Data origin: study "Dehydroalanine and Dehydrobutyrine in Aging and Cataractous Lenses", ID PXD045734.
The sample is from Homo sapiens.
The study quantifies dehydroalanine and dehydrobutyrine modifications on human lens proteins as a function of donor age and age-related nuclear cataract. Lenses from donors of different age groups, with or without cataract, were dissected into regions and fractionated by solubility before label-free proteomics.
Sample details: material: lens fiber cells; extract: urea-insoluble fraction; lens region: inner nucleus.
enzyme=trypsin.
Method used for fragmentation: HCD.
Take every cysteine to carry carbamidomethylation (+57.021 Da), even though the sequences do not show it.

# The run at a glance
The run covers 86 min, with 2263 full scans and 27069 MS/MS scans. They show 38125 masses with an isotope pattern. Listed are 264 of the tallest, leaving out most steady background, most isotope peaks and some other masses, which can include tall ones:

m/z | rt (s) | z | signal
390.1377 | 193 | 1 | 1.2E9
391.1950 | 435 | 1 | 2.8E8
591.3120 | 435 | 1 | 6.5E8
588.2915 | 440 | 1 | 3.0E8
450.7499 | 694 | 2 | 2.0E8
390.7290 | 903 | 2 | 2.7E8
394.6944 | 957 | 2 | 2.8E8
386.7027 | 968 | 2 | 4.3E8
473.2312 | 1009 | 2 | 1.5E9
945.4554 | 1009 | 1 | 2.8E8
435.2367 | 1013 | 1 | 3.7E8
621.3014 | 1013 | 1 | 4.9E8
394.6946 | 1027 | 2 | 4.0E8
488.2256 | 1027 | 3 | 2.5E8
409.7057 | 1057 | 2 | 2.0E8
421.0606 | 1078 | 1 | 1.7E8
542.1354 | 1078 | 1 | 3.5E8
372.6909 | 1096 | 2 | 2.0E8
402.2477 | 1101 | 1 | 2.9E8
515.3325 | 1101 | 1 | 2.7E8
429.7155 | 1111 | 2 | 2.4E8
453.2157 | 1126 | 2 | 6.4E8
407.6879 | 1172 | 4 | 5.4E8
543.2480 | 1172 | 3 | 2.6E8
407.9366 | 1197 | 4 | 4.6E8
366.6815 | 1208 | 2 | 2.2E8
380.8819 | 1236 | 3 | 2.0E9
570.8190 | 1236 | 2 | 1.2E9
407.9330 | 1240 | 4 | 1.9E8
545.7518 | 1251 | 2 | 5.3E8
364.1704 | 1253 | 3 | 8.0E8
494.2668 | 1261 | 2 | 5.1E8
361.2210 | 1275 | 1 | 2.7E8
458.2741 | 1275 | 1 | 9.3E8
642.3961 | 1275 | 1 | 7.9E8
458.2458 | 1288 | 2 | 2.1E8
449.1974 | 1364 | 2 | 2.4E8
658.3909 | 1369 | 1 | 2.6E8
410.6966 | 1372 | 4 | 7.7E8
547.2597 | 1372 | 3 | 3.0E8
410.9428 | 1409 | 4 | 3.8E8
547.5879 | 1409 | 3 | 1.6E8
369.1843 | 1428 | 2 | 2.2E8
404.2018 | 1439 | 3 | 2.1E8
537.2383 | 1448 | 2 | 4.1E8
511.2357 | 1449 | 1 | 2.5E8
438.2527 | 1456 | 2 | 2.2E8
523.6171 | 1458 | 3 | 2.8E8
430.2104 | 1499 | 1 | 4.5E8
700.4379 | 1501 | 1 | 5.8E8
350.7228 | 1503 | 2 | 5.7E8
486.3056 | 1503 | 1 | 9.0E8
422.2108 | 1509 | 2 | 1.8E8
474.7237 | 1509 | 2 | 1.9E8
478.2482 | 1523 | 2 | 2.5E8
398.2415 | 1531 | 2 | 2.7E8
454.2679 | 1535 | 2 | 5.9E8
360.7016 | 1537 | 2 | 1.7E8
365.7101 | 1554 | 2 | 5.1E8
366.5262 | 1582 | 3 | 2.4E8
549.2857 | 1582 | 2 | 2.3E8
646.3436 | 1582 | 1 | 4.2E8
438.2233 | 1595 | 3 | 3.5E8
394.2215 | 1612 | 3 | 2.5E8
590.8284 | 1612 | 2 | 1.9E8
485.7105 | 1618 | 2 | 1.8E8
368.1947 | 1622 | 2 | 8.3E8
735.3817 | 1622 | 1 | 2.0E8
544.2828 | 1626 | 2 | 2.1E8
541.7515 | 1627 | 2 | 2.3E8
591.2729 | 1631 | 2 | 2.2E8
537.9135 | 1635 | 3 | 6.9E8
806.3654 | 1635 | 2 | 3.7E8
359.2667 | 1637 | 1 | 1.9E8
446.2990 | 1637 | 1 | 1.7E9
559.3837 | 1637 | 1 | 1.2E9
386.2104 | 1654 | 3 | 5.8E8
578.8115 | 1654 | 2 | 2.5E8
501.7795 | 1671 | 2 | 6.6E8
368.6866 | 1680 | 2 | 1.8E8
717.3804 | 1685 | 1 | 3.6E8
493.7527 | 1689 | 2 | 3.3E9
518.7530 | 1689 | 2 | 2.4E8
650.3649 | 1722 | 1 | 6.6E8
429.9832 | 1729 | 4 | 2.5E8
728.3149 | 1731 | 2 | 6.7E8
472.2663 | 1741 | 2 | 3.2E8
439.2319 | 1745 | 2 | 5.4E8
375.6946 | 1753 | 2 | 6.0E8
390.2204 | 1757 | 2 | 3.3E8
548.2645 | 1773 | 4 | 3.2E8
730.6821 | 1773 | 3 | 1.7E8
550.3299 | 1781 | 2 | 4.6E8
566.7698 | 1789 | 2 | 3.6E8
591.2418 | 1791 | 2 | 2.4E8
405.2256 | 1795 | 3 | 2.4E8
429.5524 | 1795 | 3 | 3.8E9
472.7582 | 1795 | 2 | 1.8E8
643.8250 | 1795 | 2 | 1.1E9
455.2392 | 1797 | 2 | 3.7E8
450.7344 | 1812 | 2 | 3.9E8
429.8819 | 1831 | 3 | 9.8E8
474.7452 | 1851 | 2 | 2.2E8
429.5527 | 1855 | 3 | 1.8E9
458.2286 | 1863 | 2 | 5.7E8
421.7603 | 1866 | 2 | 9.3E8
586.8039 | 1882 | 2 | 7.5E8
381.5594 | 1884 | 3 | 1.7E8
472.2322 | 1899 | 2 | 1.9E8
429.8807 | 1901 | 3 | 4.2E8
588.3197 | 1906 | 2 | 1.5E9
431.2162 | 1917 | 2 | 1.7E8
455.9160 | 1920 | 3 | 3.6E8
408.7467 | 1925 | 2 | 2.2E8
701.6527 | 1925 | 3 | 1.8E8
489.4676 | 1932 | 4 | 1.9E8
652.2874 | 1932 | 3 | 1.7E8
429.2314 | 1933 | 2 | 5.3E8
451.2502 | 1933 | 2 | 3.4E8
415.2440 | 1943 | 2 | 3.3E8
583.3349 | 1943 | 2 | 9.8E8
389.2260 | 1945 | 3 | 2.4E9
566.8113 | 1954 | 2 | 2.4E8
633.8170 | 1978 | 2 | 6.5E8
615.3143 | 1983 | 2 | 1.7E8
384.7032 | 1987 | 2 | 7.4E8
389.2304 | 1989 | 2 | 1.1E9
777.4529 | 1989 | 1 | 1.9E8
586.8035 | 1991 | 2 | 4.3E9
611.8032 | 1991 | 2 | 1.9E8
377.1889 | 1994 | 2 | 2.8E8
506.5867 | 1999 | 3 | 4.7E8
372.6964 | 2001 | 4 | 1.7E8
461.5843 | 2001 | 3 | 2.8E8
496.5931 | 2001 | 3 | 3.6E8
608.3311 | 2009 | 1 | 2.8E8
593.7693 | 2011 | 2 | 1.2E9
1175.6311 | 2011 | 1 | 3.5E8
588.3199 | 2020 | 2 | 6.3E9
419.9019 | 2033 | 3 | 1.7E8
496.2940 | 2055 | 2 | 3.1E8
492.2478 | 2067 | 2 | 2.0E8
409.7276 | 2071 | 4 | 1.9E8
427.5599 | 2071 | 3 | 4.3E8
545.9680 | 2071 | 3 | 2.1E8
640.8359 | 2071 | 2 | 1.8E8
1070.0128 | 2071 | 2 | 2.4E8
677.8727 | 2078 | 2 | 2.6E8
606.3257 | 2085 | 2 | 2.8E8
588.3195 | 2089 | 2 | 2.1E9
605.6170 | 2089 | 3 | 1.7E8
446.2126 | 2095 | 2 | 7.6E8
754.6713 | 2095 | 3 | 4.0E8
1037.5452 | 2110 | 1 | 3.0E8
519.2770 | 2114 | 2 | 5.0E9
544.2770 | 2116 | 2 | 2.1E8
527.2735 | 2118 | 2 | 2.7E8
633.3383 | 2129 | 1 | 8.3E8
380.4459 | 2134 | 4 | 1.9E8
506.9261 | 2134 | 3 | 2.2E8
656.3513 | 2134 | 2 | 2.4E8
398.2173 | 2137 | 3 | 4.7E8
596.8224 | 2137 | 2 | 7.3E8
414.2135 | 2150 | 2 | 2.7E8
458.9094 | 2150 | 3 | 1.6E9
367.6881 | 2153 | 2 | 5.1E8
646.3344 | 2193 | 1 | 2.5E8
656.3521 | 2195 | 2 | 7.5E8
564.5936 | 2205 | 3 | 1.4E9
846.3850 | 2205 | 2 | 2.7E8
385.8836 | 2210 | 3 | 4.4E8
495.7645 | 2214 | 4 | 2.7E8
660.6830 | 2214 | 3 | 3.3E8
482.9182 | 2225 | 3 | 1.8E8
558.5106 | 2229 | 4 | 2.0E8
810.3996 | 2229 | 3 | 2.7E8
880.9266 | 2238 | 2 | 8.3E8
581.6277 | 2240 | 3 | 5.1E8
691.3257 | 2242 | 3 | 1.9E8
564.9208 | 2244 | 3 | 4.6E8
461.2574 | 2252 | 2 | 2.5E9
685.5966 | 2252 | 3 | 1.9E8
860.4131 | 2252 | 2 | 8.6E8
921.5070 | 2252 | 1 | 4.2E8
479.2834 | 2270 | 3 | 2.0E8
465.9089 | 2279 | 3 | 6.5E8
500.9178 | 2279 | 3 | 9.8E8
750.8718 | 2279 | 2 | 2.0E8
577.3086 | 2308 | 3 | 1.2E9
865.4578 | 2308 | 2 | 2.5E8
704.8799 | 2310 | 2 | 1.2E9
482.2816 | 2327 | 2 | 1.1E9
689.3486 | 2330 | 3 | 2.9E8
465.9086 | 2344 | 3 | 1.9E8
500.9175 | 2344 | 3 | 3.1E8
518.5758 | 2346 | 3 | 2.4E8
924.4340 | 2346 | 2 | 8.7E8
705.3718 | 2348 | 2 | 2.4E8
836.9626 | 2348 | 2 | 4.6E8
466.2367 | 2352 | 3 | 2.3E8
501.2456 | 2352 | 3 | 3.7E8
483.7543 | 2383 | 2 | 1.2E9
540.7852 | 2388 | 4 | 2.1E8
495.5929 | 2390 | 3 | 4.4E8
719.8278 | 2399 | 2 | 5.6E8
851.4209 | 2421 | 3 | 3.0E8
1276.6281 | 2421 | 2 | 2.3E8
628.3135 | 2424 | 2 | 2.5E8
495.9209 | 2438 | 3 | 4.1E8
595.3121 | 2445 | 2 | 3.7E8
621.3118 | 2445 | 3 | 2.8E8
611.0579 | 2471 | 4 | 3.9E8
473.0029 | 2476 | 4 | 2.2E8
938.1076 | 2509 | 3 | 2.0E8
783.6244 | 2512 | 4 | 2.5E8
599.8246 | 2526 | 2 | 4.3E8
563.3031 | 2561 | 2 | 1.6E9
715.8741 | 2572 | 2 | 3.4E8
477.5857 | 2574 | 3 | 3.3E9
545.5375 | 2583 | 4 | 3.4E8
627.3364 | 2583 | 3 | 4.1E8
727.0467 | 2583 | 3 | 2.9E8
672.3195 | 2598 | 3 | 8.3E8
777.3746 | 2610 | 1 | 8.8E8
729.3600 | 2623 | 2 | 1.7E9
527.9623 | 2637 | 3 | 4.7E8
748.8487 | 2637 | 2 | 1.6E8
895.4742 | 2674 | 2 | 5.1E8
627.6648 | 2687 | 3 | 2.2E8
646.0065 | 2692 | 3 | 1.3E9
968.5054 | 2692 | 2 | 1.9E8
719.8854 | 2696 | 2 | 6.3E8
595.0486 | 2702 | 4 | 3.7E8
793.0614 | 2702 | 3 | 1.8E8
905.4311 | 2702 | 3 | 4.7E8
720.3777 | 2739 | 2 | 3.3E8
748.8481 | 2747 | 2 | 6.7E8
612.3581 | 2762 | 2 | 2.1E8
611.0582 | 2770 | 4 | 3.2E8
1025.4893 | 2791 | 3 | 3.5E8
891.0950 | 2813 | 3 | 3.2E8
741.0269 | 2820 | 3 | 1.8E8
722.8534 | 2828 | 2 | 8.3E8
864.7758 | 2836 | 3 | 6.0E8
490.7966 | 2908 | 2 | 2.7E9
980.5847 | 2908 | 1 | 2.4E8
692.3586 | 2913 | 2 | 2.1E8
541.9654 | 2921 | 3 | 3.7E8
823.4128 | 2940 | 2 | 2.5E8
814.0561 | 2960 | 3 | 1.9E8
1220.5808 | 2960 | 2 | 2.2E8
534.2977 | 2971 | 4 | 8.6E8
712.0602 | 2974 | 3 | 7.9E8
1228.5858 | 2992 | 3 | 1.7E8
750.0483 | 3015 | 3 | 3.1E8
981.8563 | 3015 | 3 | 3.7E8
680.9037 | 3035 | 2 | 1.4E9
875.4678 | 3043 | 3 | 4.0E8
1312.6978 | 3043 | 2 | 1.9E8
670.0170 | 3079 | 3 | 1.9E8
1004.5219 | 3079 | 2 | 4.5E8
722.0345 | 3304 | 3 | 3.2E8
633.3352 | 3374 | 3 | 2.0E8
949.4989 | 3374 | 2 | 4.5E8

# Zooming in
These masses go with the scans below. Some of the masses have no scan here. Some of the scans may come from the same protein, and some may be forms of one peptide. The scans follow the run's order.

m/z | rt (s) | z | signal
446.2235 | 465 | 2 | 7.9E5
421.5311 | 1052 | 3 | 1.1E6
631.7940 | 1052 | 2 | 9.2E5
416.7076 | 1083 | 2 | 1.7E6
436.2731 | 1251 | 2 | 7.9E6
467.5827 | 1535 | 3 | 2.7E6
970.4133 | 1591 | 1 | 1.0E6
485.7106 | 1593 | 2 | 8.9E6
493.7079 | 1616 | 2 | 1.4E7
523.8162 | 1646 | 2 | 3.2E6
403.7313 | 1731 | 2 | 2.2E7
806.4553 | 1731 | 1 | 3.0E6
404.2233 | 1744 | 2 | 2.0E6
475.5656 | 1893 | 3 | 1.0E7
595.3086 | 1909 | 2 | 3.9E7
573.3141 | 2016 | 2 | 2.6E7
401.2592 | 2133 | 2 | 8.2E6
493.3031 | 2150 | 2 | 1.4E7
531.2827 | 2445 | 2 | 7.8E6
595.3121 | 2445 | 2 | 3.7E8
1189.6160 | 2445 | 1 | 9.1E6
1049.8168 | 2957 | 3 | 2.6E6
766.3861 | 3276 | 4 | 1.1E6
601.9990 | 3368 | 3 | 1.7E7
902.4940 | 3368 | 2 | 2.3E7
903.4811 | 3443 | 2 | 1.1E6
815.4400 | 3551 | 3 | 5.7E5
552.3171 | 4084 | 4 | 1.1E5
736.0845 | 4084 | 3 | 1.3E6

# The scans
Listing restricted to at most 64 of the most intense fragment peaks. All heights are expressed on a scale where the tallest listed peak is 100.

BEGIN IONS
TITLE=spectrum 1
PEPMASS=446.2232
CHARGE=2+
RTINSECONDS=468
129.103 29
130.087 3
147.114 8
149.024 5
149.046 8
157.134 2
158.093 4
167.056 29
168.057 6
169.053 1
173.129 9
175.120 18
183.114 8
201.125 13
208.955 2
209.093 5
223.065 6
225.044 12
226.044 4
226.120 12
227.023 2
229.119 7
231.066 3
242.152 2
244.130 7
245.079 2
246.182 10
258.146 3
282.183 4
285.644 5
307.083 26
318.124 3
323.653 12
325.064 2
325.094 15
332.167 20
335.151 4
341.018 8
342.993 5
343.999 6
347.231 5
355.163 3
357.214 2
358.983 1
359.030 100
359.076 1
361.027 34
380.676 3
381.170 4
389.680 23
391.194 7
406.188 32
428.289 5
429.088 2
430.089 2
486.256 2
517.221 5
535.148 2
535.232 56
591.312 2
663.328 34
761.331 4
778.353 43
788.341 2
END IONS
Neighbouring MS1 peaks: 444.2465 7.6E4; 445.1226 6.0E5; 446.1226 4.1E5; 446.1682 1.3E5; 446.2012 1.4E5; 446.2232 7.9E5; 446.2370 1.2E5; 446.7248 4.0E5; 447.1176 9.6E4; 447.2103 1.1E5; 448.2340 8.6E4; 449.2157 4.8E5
Interpretation: IDKEACR (high, 99%)
Peak labels: 175.120 y1, 335.151 y2, 406.188 y3, 535.232 y4, 663.328 y5, 332.167 y5^2, 778.353 y6, 389.680 y6^2, 229.119 b2, 357.214 b3, 486.256 b4, 158.093 y1-17, 318.124 y2-17, 517.221 y4-18, 323.653 y5-17^2, 761.331 y6-17, 380.676 y6-18^2, 381.170 y6-17^2, 201.125 a2, 244.130 DK internal, 258.146 KE internal

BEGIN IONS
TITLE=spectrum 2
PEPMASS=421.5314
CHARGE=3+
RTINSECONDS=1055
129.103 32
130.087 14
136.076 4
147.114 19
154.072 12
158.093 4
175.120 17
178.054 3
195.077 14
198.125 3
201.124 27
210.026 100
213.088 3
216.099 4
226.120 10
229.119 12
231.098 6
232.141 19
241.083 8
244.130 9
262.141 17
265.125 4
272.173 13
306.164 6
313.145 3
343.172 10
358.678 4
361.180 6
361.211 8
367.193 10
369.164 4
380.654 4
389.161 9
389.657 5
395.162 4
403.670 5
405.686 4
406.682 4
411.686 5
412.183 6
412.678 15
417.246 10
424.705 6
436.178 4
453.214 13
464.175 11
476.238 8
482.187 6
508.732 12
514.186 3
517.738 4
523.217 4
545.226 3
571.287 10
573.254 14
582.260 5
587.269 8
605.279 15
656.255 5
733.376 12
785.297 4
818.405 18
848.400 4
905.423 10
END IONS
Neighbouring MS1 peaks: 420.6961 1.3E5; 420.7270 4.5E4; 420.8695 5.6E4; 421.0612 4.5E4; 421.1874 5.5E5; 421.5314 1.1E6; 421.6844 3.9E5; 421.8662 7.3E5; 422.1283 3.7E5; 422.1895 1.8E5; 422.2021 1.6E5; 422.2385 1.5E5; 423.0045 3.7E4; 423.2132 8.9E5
Interpretation: VEEGDKEDVDK (high, 99%)
Peak labels: 147.114 y1, 262.141 y2, 361.211 y3, 476.238 y4, 605.279 y5, 733.376 y6, 367.193 y6^2, 848.400 y7, 424.705 y7^2, 905.423 y8, 453.214 y8^2, 517.738 y9^2, 582.260 y10^2, 229.119 b2, 129.103 y1-18, 130.087 y1-17, 244.130 y2-18, 587.269 y5-18, 358.678 y6-17^2, 508.732 y9-18^2, 573.254 y10-18^2, 201.124 a2

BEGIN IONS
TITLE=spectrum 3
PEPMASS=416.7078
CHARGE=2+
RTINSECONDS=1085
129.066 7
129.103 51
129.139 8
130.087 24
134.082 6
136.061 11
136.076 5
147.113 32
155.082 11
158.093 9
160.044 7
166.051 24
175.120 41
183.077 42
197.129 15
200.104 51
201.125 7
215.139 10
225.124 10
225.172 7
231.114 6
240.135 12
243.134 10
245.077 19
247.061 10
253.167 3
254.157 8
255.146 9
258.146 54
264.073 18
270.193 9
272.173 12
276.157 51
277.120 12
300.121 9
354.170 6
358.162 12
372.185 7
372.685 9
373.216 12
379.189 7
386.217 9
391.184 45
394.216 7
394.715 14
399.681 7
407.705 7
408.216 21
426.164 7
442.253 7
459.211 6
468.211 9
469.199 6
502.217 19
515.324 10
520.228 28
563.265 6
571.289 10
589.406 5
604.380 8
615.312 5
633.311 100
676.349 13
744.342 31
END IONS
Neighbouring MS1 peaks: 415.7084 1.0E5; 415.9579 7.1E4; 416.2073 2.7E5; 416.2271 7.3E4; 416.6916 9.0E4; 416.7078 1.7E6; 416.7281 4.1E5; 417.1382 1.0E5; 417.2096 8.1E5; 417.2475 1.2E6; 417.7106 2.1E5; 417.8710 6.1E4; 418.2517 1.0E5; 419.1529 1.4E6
Interpretation: AQLEN[+0.9840]EK (high, 99%)
Peak labels: 147.113 y1, 276.157 y2, 391.184 y3, 520.228 y4, 633.311 y5, 200.104 b2, 129.103 y1-18, 130.087 y1-17, 258.146 y2-18, 502.217 y4-18, 744.342 y6-17, 372.185 y6-18^2, 183.077 b2-17, 407.705 precursor-18^2, 215.139 LE-28 internal, 225.124 LE-18 internal, 243.134 LE internal, 245.077 EN[+0.9840] internal, 358.162 LEN[+0.9840] internal

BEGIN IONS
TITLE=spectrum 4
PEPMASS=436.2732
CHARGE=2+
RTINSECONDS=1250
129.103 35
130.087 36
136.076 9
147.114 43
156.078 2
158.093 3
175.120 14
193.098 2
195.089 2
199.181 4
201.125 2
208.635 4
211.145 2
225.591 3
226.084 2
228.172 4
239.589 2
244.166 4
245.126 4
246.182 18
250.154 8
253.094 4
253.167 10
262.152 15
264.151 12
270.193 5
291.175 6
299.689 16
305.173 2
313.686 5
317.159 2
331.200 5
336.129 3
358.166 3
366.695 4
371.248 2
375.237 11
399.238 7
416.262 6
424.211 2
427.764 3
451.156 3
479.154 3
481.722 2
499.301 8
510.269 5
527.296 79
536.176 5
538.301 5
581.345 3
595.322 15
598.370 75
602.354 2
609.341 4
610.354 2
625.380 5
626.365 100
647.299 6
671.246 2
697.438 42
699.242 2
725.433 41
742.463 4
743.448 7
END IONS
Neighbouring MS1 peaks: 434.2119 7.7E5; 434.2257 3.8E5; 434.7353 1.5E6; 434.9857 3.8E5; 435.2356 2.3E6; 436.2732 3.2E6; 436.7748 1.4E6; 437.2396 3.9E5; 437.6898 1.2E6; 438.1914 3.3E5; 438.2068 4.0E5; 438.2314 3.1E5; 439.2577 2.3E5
Interpretation: LREQVVK (high, 98%)
Peak labels: 147.114 y1, 246.182 y2, 602.354 y5, 270.193 b2, 399.238 b3, 527.296 b4, 264.151 b4^2, 626.365 b5, 313.686 b5^2, 725.433 b6, 129.103 y1-18, 130.087 y1-17, 228.172 y2-18, 253.167 b2-17, 510.269 b4-17, 609.341 b5-17, 305.173 b5-17^2, 499.301 a4, 598.370 a5, 697.438 a6, 427.764 precursor-17^2

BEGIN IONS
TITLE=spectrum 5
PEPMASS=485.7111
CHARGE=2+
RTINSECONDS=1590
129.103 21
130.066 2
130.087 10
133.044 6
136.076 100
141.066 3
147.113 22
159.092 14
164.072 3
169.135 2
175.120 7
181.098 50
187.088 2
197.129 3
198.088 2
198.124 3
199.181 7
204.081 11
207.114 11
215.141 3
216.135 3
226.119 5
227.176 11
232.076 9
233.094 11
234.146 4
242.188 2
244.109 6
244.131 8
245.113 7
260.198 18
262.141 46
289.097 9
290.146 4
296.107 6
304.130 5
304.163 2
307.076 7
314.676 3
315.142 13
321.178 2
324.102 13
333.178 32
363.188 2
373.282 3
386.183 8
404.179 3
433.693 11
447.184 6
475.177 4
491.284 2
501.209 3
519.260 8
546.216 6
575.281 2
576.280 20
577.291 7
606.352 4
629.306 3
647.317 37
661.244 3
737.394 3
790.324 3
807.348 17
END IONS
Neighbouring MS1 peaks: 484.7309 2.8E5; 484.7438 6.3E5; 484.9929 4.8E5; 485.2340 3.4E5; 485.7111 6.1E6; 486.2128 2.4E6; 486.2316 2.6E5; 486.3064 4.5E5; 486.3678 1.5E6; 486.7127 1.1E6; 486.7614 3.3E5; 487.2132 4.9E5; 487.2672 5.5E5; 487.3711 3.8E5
Interpretation: YCAGWADK (high, 99%)
Peak labels: 147.113 y1, 262.141 y2, 333.178 y3, 519.260 y4, 576.280 y5, 647.317 y6, 807.348 y7, 404.179 y7^2, 324.102 b2, 129.103 y1-18, 130.087 y1-17, 244.131 y2-18, 245.113 y2-17, 629.306 y6-18, 790.324 y7-17, 296.107 a2, 204.081 CA-28 internal, 232.076 CA internal, 244.109 GW internal, 289.097 CAG internal, 386.183 AGWA internal, 475.177 CAGW internal, 133.044 imm(C(cam)), 136.076 imm(Y), 159.092 imm(W)

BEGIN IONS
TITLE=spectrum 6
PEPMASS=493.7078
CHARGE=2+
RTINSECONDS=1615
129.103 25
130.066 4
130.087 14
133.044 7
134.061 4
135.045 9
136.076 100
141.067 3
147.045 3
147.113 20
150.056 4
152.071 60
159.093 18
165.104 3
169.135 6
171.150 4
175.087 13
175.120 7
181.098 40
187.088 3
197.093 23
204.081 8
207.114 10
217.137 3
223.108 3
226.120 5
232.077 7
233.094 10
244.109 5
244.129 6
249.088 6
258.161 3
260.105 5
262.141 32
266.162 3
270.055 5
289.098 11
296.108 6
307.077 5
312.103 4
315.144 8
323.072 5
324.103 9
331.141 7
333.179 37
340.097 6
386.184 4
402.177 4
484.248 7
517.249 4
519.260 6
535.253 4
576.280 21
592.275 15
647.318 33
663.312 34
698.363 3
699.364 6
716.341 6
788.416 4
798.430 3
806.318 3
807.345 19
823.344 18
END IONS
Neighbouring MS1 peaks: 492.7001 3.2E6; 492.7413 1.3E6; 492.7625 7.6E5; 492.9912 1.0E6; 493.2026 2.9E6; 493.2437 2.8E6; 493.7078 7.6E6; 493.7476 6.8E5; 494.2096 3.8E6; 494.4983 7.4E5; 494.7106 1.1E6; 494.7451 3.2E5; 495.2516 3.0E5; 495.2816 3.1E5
Against scan 5, this peptide measures about 15.99 Da heavier. Shared peaks include that scan's b2, y1, y2 and y3. Shifted by that mass: that scan's y4 to 535.253, y5 to 592.275, y6 to 663.312, y7 to 823.344.
Interpretation: YCAGW[+15.9949]ADK (medium, 70%)
Peak labels: 147.113 y1, 262.141 y2, 333.179 y3, 535.253 y4, 592.275 y5, 663.312 y6, 823.344 y7, 324.103 b2, 129.103 y1-18, 130.087 y1-17, 244.129 y2-18, 806.318 y7-17, 296.108 a2, 204.081 CA-28 internal, 232.077 CA internal, 260.105 GW[+15.9949] internal, 289.098 CAG internal, 331.141 AGW[+15.9949] internal, 402.177 AGW[+15.9949]A internal, 133.044 imm(C(cam)), 136.076 imm(Y), 159.093 imm(W)

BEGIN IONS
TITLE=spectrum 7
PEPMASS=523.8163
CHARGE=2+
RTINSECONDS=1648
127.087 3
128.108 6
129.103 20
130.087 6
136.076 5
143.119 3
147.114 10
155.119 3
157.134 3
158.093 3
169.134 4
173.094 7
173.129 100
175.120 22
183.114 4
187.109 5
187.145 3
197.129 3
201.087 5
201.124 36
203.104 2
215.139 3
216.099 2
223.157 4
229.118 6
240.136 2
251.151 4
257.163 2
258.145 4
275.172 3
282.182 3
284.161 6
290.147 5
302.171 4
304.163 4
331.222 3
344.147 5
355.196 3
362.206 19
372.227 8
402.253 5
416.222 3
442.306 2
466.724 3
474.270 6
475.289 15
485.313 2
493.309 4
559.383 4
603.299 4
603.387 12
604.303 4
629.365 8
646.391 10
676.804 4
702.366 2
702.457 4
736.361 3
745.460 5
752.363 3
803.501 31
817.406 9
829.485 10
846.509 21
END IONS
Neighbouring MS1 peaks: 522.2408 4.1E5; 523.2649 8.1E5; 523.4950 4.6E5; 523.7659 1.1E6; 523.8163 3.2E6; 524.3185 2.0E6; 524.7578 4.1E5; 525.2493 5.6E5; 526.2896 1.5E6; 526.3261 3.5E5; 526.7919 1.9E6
Interpretation: TVTVK[+43.0058]ISQK (fairly high, 90%)
Peak labels: 147.114 y1, 275.172 y2, 362.206 y3, 475.289 y4, 646.391 y5, 745.460 y6, 846.509 y7, 201.124 b2, 302.171 b3, 129.103 y1-18, 130.087 y1-17, 257.163 y2-18, 258.145 y2-17, 629.365 y5-17, 829.485 y7-17, 183.114 b2-18, 284.161 b3-18, 173.129 a2, 216.099 SQ internal, 372.227 TVK[+43.0058] internal, 485.313 TVK[+43.0058]I internal

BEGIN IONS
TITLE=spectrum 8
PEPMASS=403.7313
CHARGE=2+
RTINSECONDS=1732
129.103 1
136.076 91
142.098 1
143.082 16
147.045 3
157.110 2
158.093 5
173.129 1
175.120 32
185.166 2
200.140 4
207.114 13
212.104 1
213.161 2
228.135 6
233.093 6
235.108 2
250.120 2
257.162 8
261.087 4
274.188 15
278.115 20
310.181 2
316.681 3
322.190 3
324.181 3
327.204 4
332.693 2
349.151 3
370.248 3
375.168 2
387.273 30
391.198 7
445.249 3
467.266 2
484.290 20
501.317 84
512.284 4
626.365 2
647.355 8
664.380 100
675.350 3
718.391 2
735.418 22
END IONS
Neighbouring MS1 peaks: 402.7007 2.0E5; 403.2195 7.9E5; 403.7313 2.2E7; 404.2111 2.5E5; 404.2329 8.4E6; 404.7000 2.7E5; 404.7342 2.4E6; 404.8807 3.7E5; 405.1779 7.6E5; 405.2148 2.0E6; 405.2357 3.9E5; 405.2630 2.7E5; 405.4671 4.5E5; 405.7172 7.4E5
Interpretation: AAYNLVR (high, 99%)
Peak labels: 175.120 y1, 274.188 y2, 387.273 y3, 501.317 y4, 664.380 y5, 332.693 y5^2, 735.418 y6, 143.082 b2, 157.110 y1-18, 158.093 y1-17, 257.162 y2-17, 370.248 y3-17, 484.290 y4-17, 647.355 y5-17, 324.181 y5-17^2, 718.391 y6-17, 185.166 LV-28 internal, 200.140 NL-28 internal, 207.114 AY-28 internal, 213.161 LV internal, 228.135 NL internal, 235.108 AY internal, 250.120 YN-28 internal, 278.115 YN internal, 327.204 NLV internal, 349.151 AYN internal, 391.198 YNL internal, 136.076 imm(Y)

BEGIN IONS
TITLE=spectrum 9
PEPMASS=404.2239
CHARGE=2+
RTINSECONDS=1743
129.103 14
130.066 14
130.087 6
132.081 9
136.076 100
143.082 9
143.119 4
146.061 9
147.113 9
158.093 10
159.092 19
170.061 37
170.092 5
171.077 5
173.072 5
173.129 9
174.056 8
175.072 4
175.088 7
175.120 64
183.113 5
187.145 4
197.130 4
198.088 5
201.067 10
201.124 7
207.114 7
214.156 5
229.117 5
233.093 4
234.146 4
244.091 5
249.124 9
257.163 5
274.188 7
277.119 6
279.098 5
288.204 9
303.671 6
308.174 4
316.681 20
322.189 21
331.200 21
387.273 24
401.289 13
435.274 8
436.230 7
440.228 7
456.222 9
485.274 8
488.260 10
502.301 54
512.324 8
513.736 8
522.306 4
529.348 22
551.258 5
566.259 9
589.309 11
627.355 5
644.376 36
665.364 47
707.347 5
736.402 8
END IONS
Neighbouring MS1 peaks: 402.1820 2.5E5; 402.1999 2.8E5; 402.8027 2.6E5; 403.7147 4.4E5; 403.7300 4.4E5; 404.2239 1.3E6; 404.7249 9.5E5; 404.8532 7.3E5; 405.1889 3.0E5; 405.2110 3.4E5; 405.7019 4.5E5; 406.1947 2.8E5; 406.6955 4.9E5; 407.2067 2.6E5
Compared with scan 8, the neutral mass is about 0.99 Da heavier. Shared peaks include scan 8's b2, y1, y2 and y3. Shifted by that mass: scan 8's y4 to 502.301, y5 to 665.364, y6 to 736.402.
Interpretation: AAYN[+0.9840]LVR (high, 99%)
Peak labels: 175.120 y1, 274.188 y2, 387.273 y3, 502.301 y4, 665.364 y5, 736.402 y6, 143.082 b2, 158.093 y1-17, 257.163 y2-17, 485.274 y4-17, 279.098 YN[+0.9840] internal, 136.076 imm(Y)

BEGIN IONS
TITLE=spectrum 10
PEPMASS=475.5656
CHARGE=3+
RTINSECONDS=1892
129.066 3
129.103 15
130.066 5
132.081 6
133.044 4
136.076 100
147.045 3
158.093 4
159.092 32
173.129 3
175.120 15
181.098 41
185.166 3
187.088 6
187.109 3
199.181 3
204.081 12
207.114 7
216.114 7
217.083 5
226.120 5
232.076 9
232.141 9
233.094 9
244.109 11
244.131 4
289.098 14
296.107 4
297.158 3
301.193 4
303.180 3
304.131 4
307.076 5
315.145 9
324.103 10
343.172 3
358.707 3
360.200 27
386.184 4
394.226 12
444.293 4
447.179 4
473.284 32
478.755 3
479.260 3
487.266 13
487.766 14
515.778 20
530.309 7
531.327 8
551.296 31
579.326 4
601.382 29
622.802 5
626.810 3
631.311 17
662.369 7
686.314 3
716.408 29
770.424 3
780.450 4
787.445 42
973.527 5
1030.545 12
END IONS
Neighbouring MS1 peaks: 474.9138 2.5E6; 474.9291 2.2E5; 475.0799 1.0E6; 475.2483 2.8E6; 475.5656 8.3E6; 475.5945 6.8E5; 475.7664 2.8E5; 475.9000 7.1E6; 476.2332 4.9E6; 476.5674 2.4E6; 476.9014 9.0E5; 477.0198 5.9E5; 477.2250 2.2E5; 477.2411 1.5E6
Relative to scan 5, this peptide measures about 454.27 Da heavier. Recurring here: scan 5's b2. Moved by the same mass: scan 5's y1 to 601.382 (y5 here), y2 to 716.408 (y6 here), y3 to 787.445 (y7 here), y4 to 973.527 (y8 here), y5 to 1030.545 (y9 here).
Interpretation: YCAGWADKIQGR (high, 99%)
Peak labels: 175.120 y1, 232.141 y2, 360.200 y3, 473.284 y4, 601.382 y5, 301.193 y5^2, 716.408 y6, 358.707 y6^2, 787.445 y7, 394.226 y7^2, 973.527 y8, 487.266 y8^2, 1030.545 y9, 515.778 y9^2, 551.296 y10^2, 631.311 y11^2, 324.103 b2, 158.093 y1-17, 343.172 y3-17, 770.424 y7-17, 478.755 y8-17^2, 622.802 y11-17^2, 296.107 a2, 129.066 AG internal, 204.081 CA-28 internal, 216.114 GW-28 internal, 232.076 CA internal, 244.109 GW internal, 244.131 DK internal, 289.098 CAG internal, 315.145 AGW internal, 386.184 AGWA internal, 133.044 imm(C(cam)), 136.076 imm(Y), 159.092 imm(W), 479.260 y8-17^2 M+1, 487.766 y8^2 M+1

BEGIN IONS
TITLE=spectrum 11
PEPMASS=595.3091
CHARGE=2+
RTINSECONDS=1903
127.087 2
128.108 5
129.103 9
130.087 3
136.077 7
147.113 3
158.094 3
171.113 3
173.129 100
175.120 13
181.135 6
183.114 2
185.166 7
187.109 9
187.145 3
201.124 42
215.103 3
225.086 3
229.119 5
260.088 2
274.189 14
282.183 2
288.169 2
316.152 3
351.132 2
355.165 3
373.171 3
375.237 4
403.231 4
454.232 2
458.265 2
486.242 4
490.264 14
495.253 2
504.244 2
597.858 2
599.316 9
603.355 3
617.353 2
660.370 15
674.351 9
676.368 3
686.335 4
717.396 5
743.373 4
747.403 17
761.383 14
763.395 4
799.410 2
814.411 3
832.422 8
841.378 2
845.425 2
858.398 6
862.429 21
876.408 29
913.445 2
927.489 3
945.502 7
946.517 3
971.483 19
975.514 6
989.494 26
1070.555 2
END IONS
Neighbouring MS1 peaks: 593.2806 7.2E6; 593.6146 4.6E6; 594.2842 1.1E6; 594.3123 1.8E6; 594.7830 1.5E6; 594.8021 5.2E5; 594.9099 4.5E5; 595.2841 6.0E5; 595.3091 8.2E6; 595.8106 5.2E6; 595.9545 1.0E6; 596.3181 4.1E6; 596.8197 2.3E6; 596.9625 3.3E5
Interpretation: SLLDEEKAER (medium, 70%)
Peak labels: 175.120 y1, 761.383 y6, 876.408 y7, 989.494 y8, 495.253 y8^2, 201.124 b2, 158.094 y1-17, 743.373 y6-18, 858.398 y7-18, 971.483 y8-18, 486.242 y8-18^2, 183.114 b2-18, 173.129 a2, 229.119 LD internal

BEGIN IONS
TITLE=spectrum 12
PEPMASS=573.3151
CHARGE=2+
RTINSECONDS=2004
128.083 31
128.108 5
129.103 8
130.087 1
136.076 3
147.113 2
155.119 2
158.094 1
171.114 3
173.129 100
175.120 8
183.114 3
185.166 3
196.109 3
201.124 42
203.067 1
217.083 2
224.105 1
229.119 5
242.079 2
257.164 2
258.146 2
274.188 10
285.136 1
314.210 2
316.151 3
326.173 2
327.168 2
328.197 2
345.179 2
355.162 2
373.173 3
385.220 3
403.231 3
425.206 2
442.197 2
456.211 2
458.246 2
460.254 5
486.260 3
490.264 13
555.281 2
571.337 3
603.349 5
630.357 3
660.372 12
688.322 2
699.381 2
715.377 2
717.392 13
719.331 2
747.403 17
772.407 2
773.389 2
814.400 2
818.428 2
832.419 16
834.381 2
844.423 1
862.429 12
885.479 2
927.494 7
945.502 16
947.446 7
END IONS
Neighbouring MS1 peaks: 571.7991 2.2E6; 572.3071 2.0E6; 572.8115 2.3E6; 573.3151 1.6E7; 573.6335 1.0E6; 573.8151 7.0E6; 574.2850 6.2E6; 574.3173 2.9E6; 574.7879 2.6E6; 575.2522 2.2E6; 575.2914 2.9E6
Interpretation: ISLDNDISIR (high, 98%)
Peak labels: 175.120 y1, 603.349 y5, 717.392 y6, 832.419 y7, 945.502 y8, 201.124 b2, 314.210 b3, 158.094 y1-17, 699.381 y6-18, 927.494 y8-18, 183.114 b2-18, 173.129 a2, 229.119 LD internal, 316.151 SLD internal

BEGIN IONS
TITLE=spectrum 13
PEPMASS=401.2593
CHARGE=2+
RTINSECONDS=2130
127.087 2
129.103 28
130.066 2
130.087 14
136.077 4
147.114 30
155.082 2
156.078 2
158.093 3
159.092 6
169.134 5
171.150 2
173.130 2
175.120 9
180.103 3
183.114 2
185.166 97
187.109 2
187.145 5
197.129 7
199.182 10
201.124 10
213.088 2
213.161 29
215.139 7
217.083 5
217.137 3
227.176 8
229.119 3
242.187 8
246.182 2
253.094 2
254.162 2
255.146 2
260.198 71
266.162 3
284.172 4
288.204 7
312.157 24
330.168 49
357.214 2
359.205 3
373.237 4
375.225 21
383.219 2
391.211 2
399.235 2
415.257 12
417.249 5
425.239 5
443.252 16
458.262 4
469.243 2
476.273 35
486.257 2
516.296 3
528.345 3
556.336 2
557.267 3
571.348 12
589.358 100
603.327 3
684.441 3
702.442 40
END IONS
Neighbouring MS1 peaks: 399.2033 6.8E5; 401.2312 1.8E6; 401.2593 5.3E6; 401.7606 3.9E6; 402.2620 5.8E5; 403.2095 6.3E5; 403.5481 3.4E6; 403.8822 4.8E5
Interpretation: VLLTDLK (high, 99%)
Peak labels: 147.114 y1, 260.198 y2, 375.225 y3, 476.273 y4, 589.358 y5, 702.442 y6, 213.161 b2, 129.103 y1-18, 130.087 y1-17, 242.187 y2-18, 357.214 y3-18, 458.262 y4-18, 571.348 y5-18, 185.166 a2, 187.145 LT-28 internal, 197.129 LT-18 internal, 199.182 LL-28 internal, 201.124 DL-28 internal, 215.139 LT internal, 217.083 TD internal, 227.176 LL internal, 229.119 DL internal, 312.157 LTD-18 internal, 330.168 LTD internal, 443.252 LLTD internal

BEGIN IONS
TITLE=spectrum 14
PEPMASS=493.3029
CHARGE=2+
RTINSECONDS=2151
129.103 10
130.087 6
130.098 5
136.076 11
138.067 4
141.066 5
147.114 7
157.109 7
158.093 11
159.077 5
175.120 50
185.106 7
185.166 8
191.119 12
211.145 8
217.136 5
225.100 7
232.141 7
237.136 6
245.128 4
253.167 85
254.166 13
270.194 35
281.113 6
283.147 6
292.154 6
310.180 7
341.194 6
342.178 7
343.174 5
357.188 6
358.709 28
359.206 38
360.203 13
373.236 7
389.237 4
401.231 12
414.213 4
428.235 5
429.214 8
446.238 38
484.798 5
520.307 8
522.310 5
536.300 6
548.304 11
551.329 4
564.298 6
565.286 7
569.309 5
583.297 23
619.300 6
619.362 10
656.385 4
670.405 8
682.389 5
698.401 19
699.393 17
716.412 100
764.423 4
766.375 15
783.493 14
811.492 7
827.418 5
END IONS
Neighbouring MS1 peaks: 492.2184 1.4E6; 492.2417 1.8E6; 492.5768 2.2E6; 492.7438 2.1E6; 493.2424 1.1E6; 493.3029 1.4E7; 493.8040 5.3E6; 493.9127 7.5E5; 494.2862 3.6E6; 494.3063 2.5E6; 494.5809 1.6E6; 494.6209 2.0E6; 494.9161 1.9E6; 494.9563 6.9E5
Interpretation: unidentified

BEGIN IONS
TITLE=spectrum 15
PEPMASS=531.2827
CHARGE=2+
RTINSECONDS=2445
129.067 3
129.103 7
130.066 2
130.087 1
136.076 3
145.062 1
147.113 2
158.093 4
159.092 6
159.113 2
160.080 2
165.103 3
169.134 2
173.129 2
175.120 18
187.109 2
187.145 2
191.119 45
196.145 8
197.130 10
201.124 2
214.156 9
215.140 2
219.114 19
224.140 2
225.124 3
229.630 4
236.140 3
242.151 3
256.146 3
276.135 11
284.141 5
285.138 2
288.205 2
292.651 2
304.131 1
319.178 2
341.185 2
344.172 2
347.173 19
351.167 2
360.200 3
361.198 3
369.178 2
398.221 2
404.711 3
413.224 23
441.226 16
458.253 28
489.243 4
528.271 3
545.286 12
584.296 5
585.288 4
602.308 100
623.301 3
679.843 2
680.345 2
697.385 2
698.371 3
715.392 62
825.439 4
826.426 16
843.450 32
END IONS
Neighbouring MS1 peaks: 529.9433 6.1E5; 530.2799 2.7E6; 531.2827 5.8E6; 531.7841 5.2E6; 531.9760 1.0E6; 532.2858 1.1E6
Interpretation: AFQIGSPWR (high, 98%)
Peak labels: 175.120 y1, 361.198 y2, 458.253 y3, 545.286 y4, 602.308 y5, 715.392 y6, 843.450 y7, 219.114 b2, 347.173 b3, 158.093 y1-17, 344.172 y2-17, 441.226 y3-17, 584.296 y5-18, 292.651 y5-18^2, 697.385 y6-18, 698.371 y6-17, 825.439 y7-18, 826.426 y7-17, 413.224 y7-18^2, 191.119 a2, 319.178 a3, 145.062 GS internal, 214.156 QI-28 internal, 242.151 QI internal, 256.146 PW-28 internal, 276.135 FQ internal, 284.141 PW internal, 159.092 imm(W)

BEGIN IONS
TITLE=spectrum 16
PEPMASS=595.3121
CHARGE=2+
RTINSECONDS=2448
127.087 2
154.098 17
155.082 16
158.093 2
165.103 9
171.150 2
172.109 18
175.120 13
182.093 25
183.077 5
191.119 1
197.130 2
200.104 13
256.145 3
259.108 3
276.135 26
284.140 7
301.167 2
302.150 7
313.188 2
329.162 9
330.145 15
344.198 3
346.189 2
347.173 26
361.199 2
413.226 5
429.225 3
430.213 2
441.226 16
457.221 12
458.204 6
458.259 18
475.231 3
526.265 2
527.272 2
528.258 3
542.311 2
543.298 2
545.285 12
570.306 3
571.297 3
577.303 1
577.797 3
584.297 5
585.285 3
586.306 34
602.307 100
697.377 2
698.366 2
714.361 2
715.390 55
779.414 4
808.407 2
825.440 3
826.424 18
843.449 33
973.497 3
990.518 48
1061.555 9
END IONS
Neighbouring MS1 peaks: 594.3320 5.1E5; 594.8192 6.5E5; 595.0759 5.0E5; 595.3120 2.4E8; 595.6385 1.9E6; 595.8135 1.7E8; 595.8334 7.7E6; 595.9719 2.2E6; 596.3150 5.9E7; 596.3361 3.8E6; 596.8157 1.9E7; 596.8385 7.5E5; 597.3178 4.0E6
Compared with scan 15, this peptide measures about 128.06 Da heavier. The two peak together, so the shorter may have broken off the longer in the ion source. Recurring here: that scan's y1, y2, y4, y5, y6 and y7. Moved by the same mass: that scan's b2 to 347.173 (b3 here), b3 to 475.231 (b4 here).
Interpretation: QAFQIGSPWR (high, 99%)
Peak labels: 175.120 y1, 361.199 y2, 545.285 y4, 602.307 y5, 715.390 y6, 843.449 y7, 990.518 y8, 1061.555 y9, 200.104 b2, 347.173 b3, 475.231 b4, 158.093 y1-17, 441.226 y3-17, 527.272 y4-18, 528.258 y4-17, 584.297 y5-18, 585.285 y5-17, 697.377 y6-18, 698.366 y6-17, 825.440 y7-18, 826.424 y7-17, 413.226 y7-18^2, 973.497 y8-17, 182.093 b2-18, 183.077 b2-17, 329.162 b3-18, 330.145 b3-17, 457.221 b4-18, 458.204 b4-17, 570.306 b5-18, 714.361 b7-18, 172.109 a2, 586.306 precursor-18^2, 256.145 PW-28 internal, 276.135 FQ internal, 284.140 PW internal

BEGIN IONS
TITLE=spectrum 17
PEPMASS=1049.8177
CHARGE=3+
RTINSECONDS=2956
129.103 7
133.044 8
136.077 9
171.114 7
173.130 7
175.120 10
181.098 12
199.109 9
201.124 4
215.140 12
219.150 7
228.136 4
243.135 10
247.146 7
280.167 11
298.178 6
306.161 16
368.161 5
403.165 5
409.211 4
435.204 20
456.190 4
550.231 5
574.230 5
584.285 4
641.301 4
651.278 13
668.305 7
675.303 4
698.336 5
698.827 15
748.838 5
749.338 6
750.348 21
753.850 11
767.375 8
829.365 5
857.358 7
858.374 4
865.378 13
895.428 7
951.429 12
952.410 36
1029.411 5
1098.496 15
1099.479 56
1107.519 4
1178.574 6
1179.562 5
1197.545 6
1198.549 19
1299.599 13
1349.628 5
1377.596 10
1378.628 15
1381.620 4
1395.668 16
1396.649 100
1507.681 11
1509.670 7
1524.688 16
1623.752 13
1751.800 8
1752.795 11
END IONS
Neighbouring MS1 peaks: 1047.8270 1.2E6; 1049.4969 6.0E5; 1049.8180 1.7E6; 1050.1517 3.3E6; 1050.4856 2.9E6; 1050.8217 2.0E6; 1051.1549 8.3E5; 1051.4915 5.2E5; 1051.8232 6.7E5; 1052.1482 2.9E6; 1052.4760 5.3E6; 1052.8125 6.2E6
Interpretation: LECGGGPWGN[+0.9840]KGYFVQPTVFSN[+0.9840]VTDEMR (fairly high, 85%)
Peak labels: 175.120 y1, 306.161 y2, 435.204 y3, 550.231 y4, 651.278 y5, 750.348 y6, 865.378 y7, 952.410 y8, 1099.479 y9, 1198.549 y10, 1299.599 y11, 1396.649 y12, 698.827 y12^2, 243.135 b2, 403.165 b3, 574.230 b6, 857.358 b8, 1029.411 b10, 1377.596 b13, 1623.752 b15, 1751.800 b16, 641.301 y11-18^2, 1378.628 y12-18, 1507.681 y13-17, 753.850 y13-18^2, 215.140 a2, 829.365 a8, 171.114 PT-28 internal, 173.130 TV-28 internal, 181.098 PT-18 internal, 199.109 PT internal, 201.124 TV internal, 219.150 FV-28 internal, 228.136 VQ internal, 247.146 FV internal, 280.167 PTV-18 internal, 298.178 PTV internal, 368.161 GYF internal, 456.190 PWGN[+0.9840] internal, 584.285 PWGN[+0.9840]K internal, 133.044 imm(C(cam)), 136.077 imm(Y), 1752.795 b16 M+1

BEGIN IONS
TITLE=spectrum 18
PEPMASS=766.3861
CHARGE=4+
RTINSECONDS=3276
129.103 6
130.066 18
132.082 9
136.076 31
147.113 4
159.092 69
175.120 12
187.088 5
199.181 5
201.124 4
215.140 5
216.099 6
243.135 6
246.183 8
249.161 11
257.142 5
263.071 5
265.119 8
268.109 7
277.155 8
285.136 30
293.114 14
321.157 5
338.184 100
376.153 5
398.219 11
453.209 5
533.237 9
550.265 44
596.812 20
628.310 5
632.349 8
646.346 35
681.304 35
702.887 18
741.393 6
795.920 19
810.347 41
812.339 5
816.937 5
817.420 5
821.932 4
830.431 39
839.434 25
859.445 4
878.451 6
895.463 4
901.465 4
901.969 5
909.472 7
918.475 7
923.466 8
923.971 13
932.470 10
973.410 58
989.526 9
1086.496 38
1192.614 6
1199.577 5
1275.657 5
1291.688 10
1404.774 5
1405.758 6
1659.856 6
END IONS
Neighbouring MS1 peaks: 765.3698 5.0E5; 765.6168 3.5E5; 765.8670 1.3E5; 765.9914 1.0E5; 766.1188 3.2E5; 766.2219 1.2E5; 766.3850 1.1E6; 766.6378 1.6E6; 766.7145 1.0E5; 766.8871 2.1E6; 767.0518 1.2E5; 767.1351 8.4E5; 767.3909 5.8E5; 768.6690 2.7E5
Interpretation: FHLTEIHSLNVLEGSWILYEMPN[+0.9840]YR (high, 99%)
Peak labels: 175.120 y1, 338.184 y2, 453.209 y3, 550.265 y4, 681.304 y5, 810.347 y6, 973.410 y7, 1086.496 y8, 1199.577 y9, 285.136 b2, 398.219 b3, 628.310 b5, 741.393 b6, 878.451 b7, 1192.614 b10, 596.812 b10^2, 1291.688 b11, 646.346 b11^2, 1404.774 b12, 702.887 b12^2, 795.920 b14^2, 839.434 b15^2, 932.470 b16^2, 321.157 y2-17, 533.237 y4-17, 1659.856 b15-18, 830.431 b15-18^2, 923.466 b16-18^2, 923.971 b16-17^2, 257.142 a2, 201.124 SL internal, 215.140 LT internal, 243.135 EI internal, 249.161 LY-28 internal, 265.119 YE-28 internal, 277.155 LY internal, 293.114 YE internal, 376.153 PN[+0.9840]Y internal, 136.076 imm(Y), 159.092 imm(W)

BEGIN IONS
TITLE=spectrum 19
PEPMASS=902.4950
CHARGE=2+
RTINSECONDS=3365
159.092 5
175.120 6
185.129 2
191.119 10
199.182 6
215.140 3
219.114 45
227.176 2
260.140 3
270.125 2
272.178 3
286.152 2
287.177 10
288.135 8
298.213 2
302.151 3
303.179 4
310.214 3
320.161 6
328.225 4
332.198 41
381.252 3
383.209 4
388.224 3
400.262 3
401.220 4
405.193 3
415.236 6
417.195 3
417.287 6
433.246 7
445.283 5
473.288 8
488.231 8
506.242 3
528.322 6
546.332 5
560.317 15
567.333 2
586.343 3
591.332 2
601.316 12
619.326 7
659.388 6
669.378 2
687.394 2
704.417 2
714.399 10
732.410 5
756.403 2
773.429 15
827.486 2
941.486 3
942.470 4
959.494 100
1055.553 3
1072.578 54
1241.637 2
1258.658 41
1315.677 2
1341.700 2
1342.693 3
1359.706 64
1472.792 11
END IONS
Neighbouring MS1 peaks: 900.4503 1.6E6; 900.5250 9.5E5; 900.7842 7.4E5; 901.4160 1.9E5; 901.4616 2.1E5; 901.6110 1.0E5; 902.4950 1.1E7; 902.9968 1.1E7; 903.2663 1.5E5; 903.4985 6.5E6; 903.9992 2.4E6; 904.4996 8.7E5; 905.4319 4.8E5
Interpretation: FALITWIGENVSGLQR (high, 99%)
Peak labels: 175.120 y1, 303.179 y2, 473.288 y4, 560.317 y5, 659.388 y6, 773.429 y7, 959.494 y9, 1072.578 y10, 1258.658 y11, 1359.706 y12, 1472.792 y13, 219.114 b2, 332.198 b3, 445.283 b4, 546.332 b5, 732.410 b6, 286.152 y2-17, 756.403 y7-17, 941.486 y9-18, 942.470 y9-17, 1055.553 y10-17, 1241.637 y11-17, 1341.700 y12-18, 1342.693 y12-17, 528.322 b5-18, 714.399 b6-18, 827.486 b7-18, 191.119 a2, 417.287 a4, 704.417 a6, 185.129 AL internal, 199.182 LI-28 internal, 215.140 IT internal, 227.176 LI internal, 260.140 TW-28 internal, 270.125 TW-18 internal, 288.135 TW internal, 298.213 ALI internal, 310.214 LIT-18 internal, 328.225 LIT internal, 383.209 ITW-18 internal, 401.220 ITW internal, 159.092 imm(W)

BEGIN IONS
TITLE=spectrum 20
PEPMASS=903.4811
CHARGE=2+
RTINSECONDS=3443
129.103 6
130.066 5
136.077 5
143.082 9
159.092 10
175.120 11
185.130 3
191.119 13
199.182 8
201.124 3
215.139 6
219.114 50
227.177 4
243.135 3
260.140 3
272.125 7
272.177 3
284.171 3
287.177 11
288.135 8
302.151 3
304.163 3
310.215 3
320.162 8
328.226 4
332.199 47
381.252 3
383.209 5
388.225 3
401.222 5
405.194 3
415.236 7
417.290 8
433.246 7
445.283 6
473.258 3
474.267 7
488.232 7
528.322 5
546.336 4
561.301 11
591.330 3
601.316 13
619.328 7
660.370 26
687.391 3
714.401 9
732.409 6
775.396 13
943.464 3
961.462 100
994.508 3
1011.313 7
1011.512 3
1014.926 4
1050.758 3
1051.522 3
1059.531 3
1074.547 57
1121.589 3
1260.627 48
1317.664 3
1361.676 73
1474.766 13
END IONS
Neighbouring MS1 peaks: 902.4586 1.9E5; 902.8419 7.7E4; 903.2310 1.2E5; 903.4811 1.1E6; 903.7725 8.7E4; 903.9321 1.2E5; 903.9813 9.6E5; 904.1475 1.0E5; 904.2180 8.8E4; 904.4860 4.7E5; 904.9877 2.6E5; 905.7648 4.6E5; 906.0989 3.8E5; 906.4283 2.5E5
Relative to scan 19, the neutral mass is about 1.97 Da heavier. Shared peaks include scan 19's b2, b3, b4, b5, b6 and y1. Shifted by that mass: scan 19's y7 to 775.396, y9 to 961.462, y10 to 1074.547, y11 to 1260.627, y12 to 1361.676.
Interpretation: FALITWIGEN[+0.9840]VSGLQ[+0.9840]R (high, 99%)
Peak labels: 175.120 y1, 304.163 y2, 474.267 y4, 561.301 y5, 660.370 y6, 775.396 y7, 961.462 y9, 1074.547 y10, 1260.627 y11, 1361.676 y12, 1474.766 y13, 219.114 b2, 332.199 b3, 445.283 b4, 546.336 b5, 732.409 b6, 528.322 b5-18, 714.401 b6-18, 191.119 a2, 417.290 a4, 185.130 AL internal, 199.182 LI-28 internal, 215.139 IT internal, 227.177 LI internal, 243.135 LQ[+0.9840] internal, 260.140 TW-28 internal, 288.135 TW internal, 310.215 LIT-18 internal, 328.226 LIT internal, 383.209 ITW-18 internal, 401.222 ITW internal, 159.092 imm(W)

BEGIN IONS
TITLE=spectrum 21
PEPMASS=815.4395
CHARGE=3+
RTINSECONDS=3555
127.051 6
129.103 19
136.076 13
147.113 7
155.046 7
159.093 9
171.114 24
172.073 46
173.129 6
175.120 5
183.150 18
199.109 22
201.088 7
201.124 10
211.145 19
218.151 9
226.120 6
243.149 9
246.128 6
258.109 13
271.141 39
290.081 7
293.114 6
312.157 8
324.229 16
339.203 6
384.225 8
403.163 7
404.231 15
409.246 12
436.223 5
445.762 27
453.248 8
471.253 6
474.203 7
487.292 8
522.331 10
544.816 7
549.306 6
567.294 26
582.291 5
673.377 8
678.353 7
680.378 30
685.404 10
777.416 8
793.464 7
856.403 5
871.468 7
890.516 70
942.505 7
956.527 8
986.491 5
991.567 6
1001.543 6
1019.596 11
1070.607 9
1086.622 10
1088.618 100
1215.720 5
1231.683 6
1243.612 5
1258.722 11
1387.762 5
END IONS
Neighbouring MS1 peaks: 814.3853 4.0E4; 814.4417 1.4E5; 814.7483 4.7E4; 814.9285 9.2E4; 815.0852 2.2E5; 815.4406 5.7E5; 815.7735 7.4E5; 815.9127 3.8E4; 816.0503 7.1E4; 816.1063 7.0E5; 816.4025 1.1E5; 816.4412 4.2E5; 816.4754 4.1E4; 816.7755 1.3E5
Interpretation: GNVLSLECIAEGLPTPIIYWAK (high, 99%)
Peak labels: 147.113 y1, 218.151 y2, 404.231 y3, 567.294 y4, 680.378 y5, 793.464 y6, 890.516 y7, 445.762 y7^2, 991.567 y8, 1088.618 y9, 544.816 y9^2, 1258.722 y11, 1387.762 y12, 172.073 b2, 271.141 b3, 384.225 b4, 1243.612 b12, 129.103 y1-18, 201.124 y2-17, 1070.607 y9-18, 155.046 b2-17, 453.248 b5-18, 243.149 a3, 171.114 GL internal, 183.150 LP-28 internal, 199.109 PT internal, 201.088 AE internal, 211.145 LP internal, 258.109 AEG internal, 290.081 EC internal, 324.229 PII internal, 403.163 LEC internal, 409.246 LPTP internal, 474.203 ECIA internal, 487.292 PIIY internal, 522.331 PTPII internal, 673.377 PIIYW internal, 136.076 imm(Y), 159.093 imm(W)

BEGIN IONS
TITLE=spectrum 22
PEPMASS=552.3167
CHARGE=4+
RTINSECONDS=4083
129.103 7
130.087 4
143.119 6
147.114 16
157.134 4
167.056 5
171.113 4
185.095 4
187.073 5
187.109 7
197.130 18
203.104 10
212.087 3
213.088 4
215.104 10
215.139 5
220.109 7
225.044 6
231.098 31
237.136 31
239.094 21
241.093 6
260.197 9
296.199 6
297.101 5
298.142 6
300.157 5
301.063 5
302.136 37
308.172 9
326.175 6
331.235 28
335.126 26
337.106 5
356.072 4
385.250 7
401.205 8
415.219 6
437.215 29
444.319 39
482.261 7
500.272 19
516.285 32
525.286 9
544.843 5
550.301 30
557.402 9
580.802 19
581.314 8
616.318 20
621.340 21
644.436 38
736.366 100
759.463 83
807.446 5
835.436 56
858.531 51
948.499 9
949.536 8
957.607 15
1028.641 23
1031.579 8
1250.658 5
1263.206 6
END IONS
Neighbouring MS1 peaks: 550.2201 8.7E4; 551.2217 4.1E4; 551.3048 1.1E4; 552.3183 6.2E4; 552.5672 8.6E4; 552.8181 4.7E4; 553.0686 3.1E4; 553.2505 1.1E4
Interpretation: VHAELADVLTEAVVDSILAIK (high, 99%)
Peak labels: 147.114 y1, 260.197 y2, 331.235 y3, 444.319 y4, 557.402 y5, 644.436 y6, 759.463 y7, 858.531 y8, 957.607 y9, 1028.641 y10, 237.136 b2, 308.172 b3, 437.215 b4, 550.301 b5, 621.340 b6, 736.366 b7, 835.436 b8, 525.286 b10^2, 129.103 y1-18, 130.087 y1-17, 516.285 b10-18^2, 580.802 b11-18^2, 616.318 b12-18^2, 143.119 AV-28 internal, 171.113 AV internal, 187.073 AD internal, 187.109 DV-28 internal, 197.130 LT-18 internal, 203.104 TE-28 internal, 213.088 TE-18 internal, 215.104 DV internal, 215.139 LT internal, 231.098 TE internal, 300.157 LAD internal, 302.136 TEA internal, 401.205 TEAV internal, 415.219 LTEA internal

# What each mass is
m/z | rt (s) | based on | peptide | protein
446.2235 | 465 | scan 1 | IDKEACR | COTL1
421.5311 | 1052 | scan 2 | VEEGDKEDVDK | ALDH1A1
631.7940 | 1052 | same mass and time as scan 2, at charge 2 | VEEGDKEDVDK | ALDH1A1
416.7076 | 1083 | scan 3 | AQLEN[+0.9840]EK | RDX (or a close relative)
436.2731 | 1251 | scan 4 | LREQVVK | AKR1B1
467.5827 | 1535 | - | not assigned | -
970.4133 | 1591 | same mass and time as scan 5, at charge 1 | YCAGWADK | ALDH1A1
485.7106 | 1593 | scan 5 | YCAGWADK | ALDH1A1
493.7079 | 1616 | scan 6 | YCAGW[+15.9949]ADK (uncertain) | ALDH1A1, if the peptide is right
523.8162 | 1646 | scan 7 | TVTVK[+43.0058]ISQK | ALDH1A1
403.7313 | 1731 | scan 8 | AAYNLVR | COTL1
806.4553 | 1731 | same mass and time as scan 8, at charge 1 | AAYNLVR | COTL1
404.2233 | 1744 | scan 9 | AAYN[+0.9840]LVR | COTL1
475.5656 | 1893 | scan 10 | YCAGWADKIQGR | ALDH1A1
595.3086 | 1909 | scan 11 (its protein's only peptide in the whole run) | SLLDEEKAER (uncertain) | CEP350, if the peptide is right (rests on one peptide)
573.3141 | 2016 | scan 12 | ISLDNDISIR | MCOLN3
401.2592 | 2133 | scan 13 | VLLTDLK | ALDH1A1
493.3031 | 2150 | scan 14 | not assigned | -
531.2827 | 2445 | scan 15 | AFQIGSPWR | ALDH1A1 (or a close relative)
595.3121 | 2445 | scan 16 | QAFQIGSPWR | ALDH1A1
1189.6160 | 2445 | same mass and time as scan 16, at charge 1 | QAFQIGSPWR | ALDH1A1
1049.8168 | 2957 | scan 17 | LECGGGPWGN[+0.9840]KGYFVQPTVFSN[+0.9840]VTDEMR | ALDH1A1
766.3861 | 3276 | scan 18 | FHLTEIHSLNVLEGSWILYEMPN[+0.9840]YR | CRYGB
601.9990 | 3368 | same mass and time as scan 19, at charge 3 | FALITWIGENVSGLQR | COTL1
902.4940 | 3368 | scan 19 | FALITWIGENVSGLQR | COTL1
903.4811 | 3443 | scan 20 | FALITWIGEN[+0.9840]VSGLQ[+0.9840]R | COTL1
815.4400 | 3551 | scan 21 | GNVLSLECIAEGLPTPIIYWAK | NRCAM
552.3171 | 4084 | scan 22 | VHAELADVLTEAVVDSILAIK | CCT6A
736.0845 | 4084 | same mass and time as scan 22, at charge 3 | VHAELADVLTEAVVDSILAIK | CCT6A

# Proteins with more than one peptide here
- Scans 1, 8, 9, 19 and 20: 3 peptides of Coactosin-like protein (COTL1, Q14019). These scans cover residues 5-18 and 76-91 of its 142 residues.
- Scans 2, 5, 7, 10, 13, 15, 16 and 17: 8 peptides of Aldehyde dehydrogenase 1A1 (ALDH1A1, P00352). These scans cover residues 11-17, 52-62, 69-78, 132-143, 368-395 and 491-499 of its 501 residues. 1 of the peptides could also come from a close relative. Scan 6 may belong here too.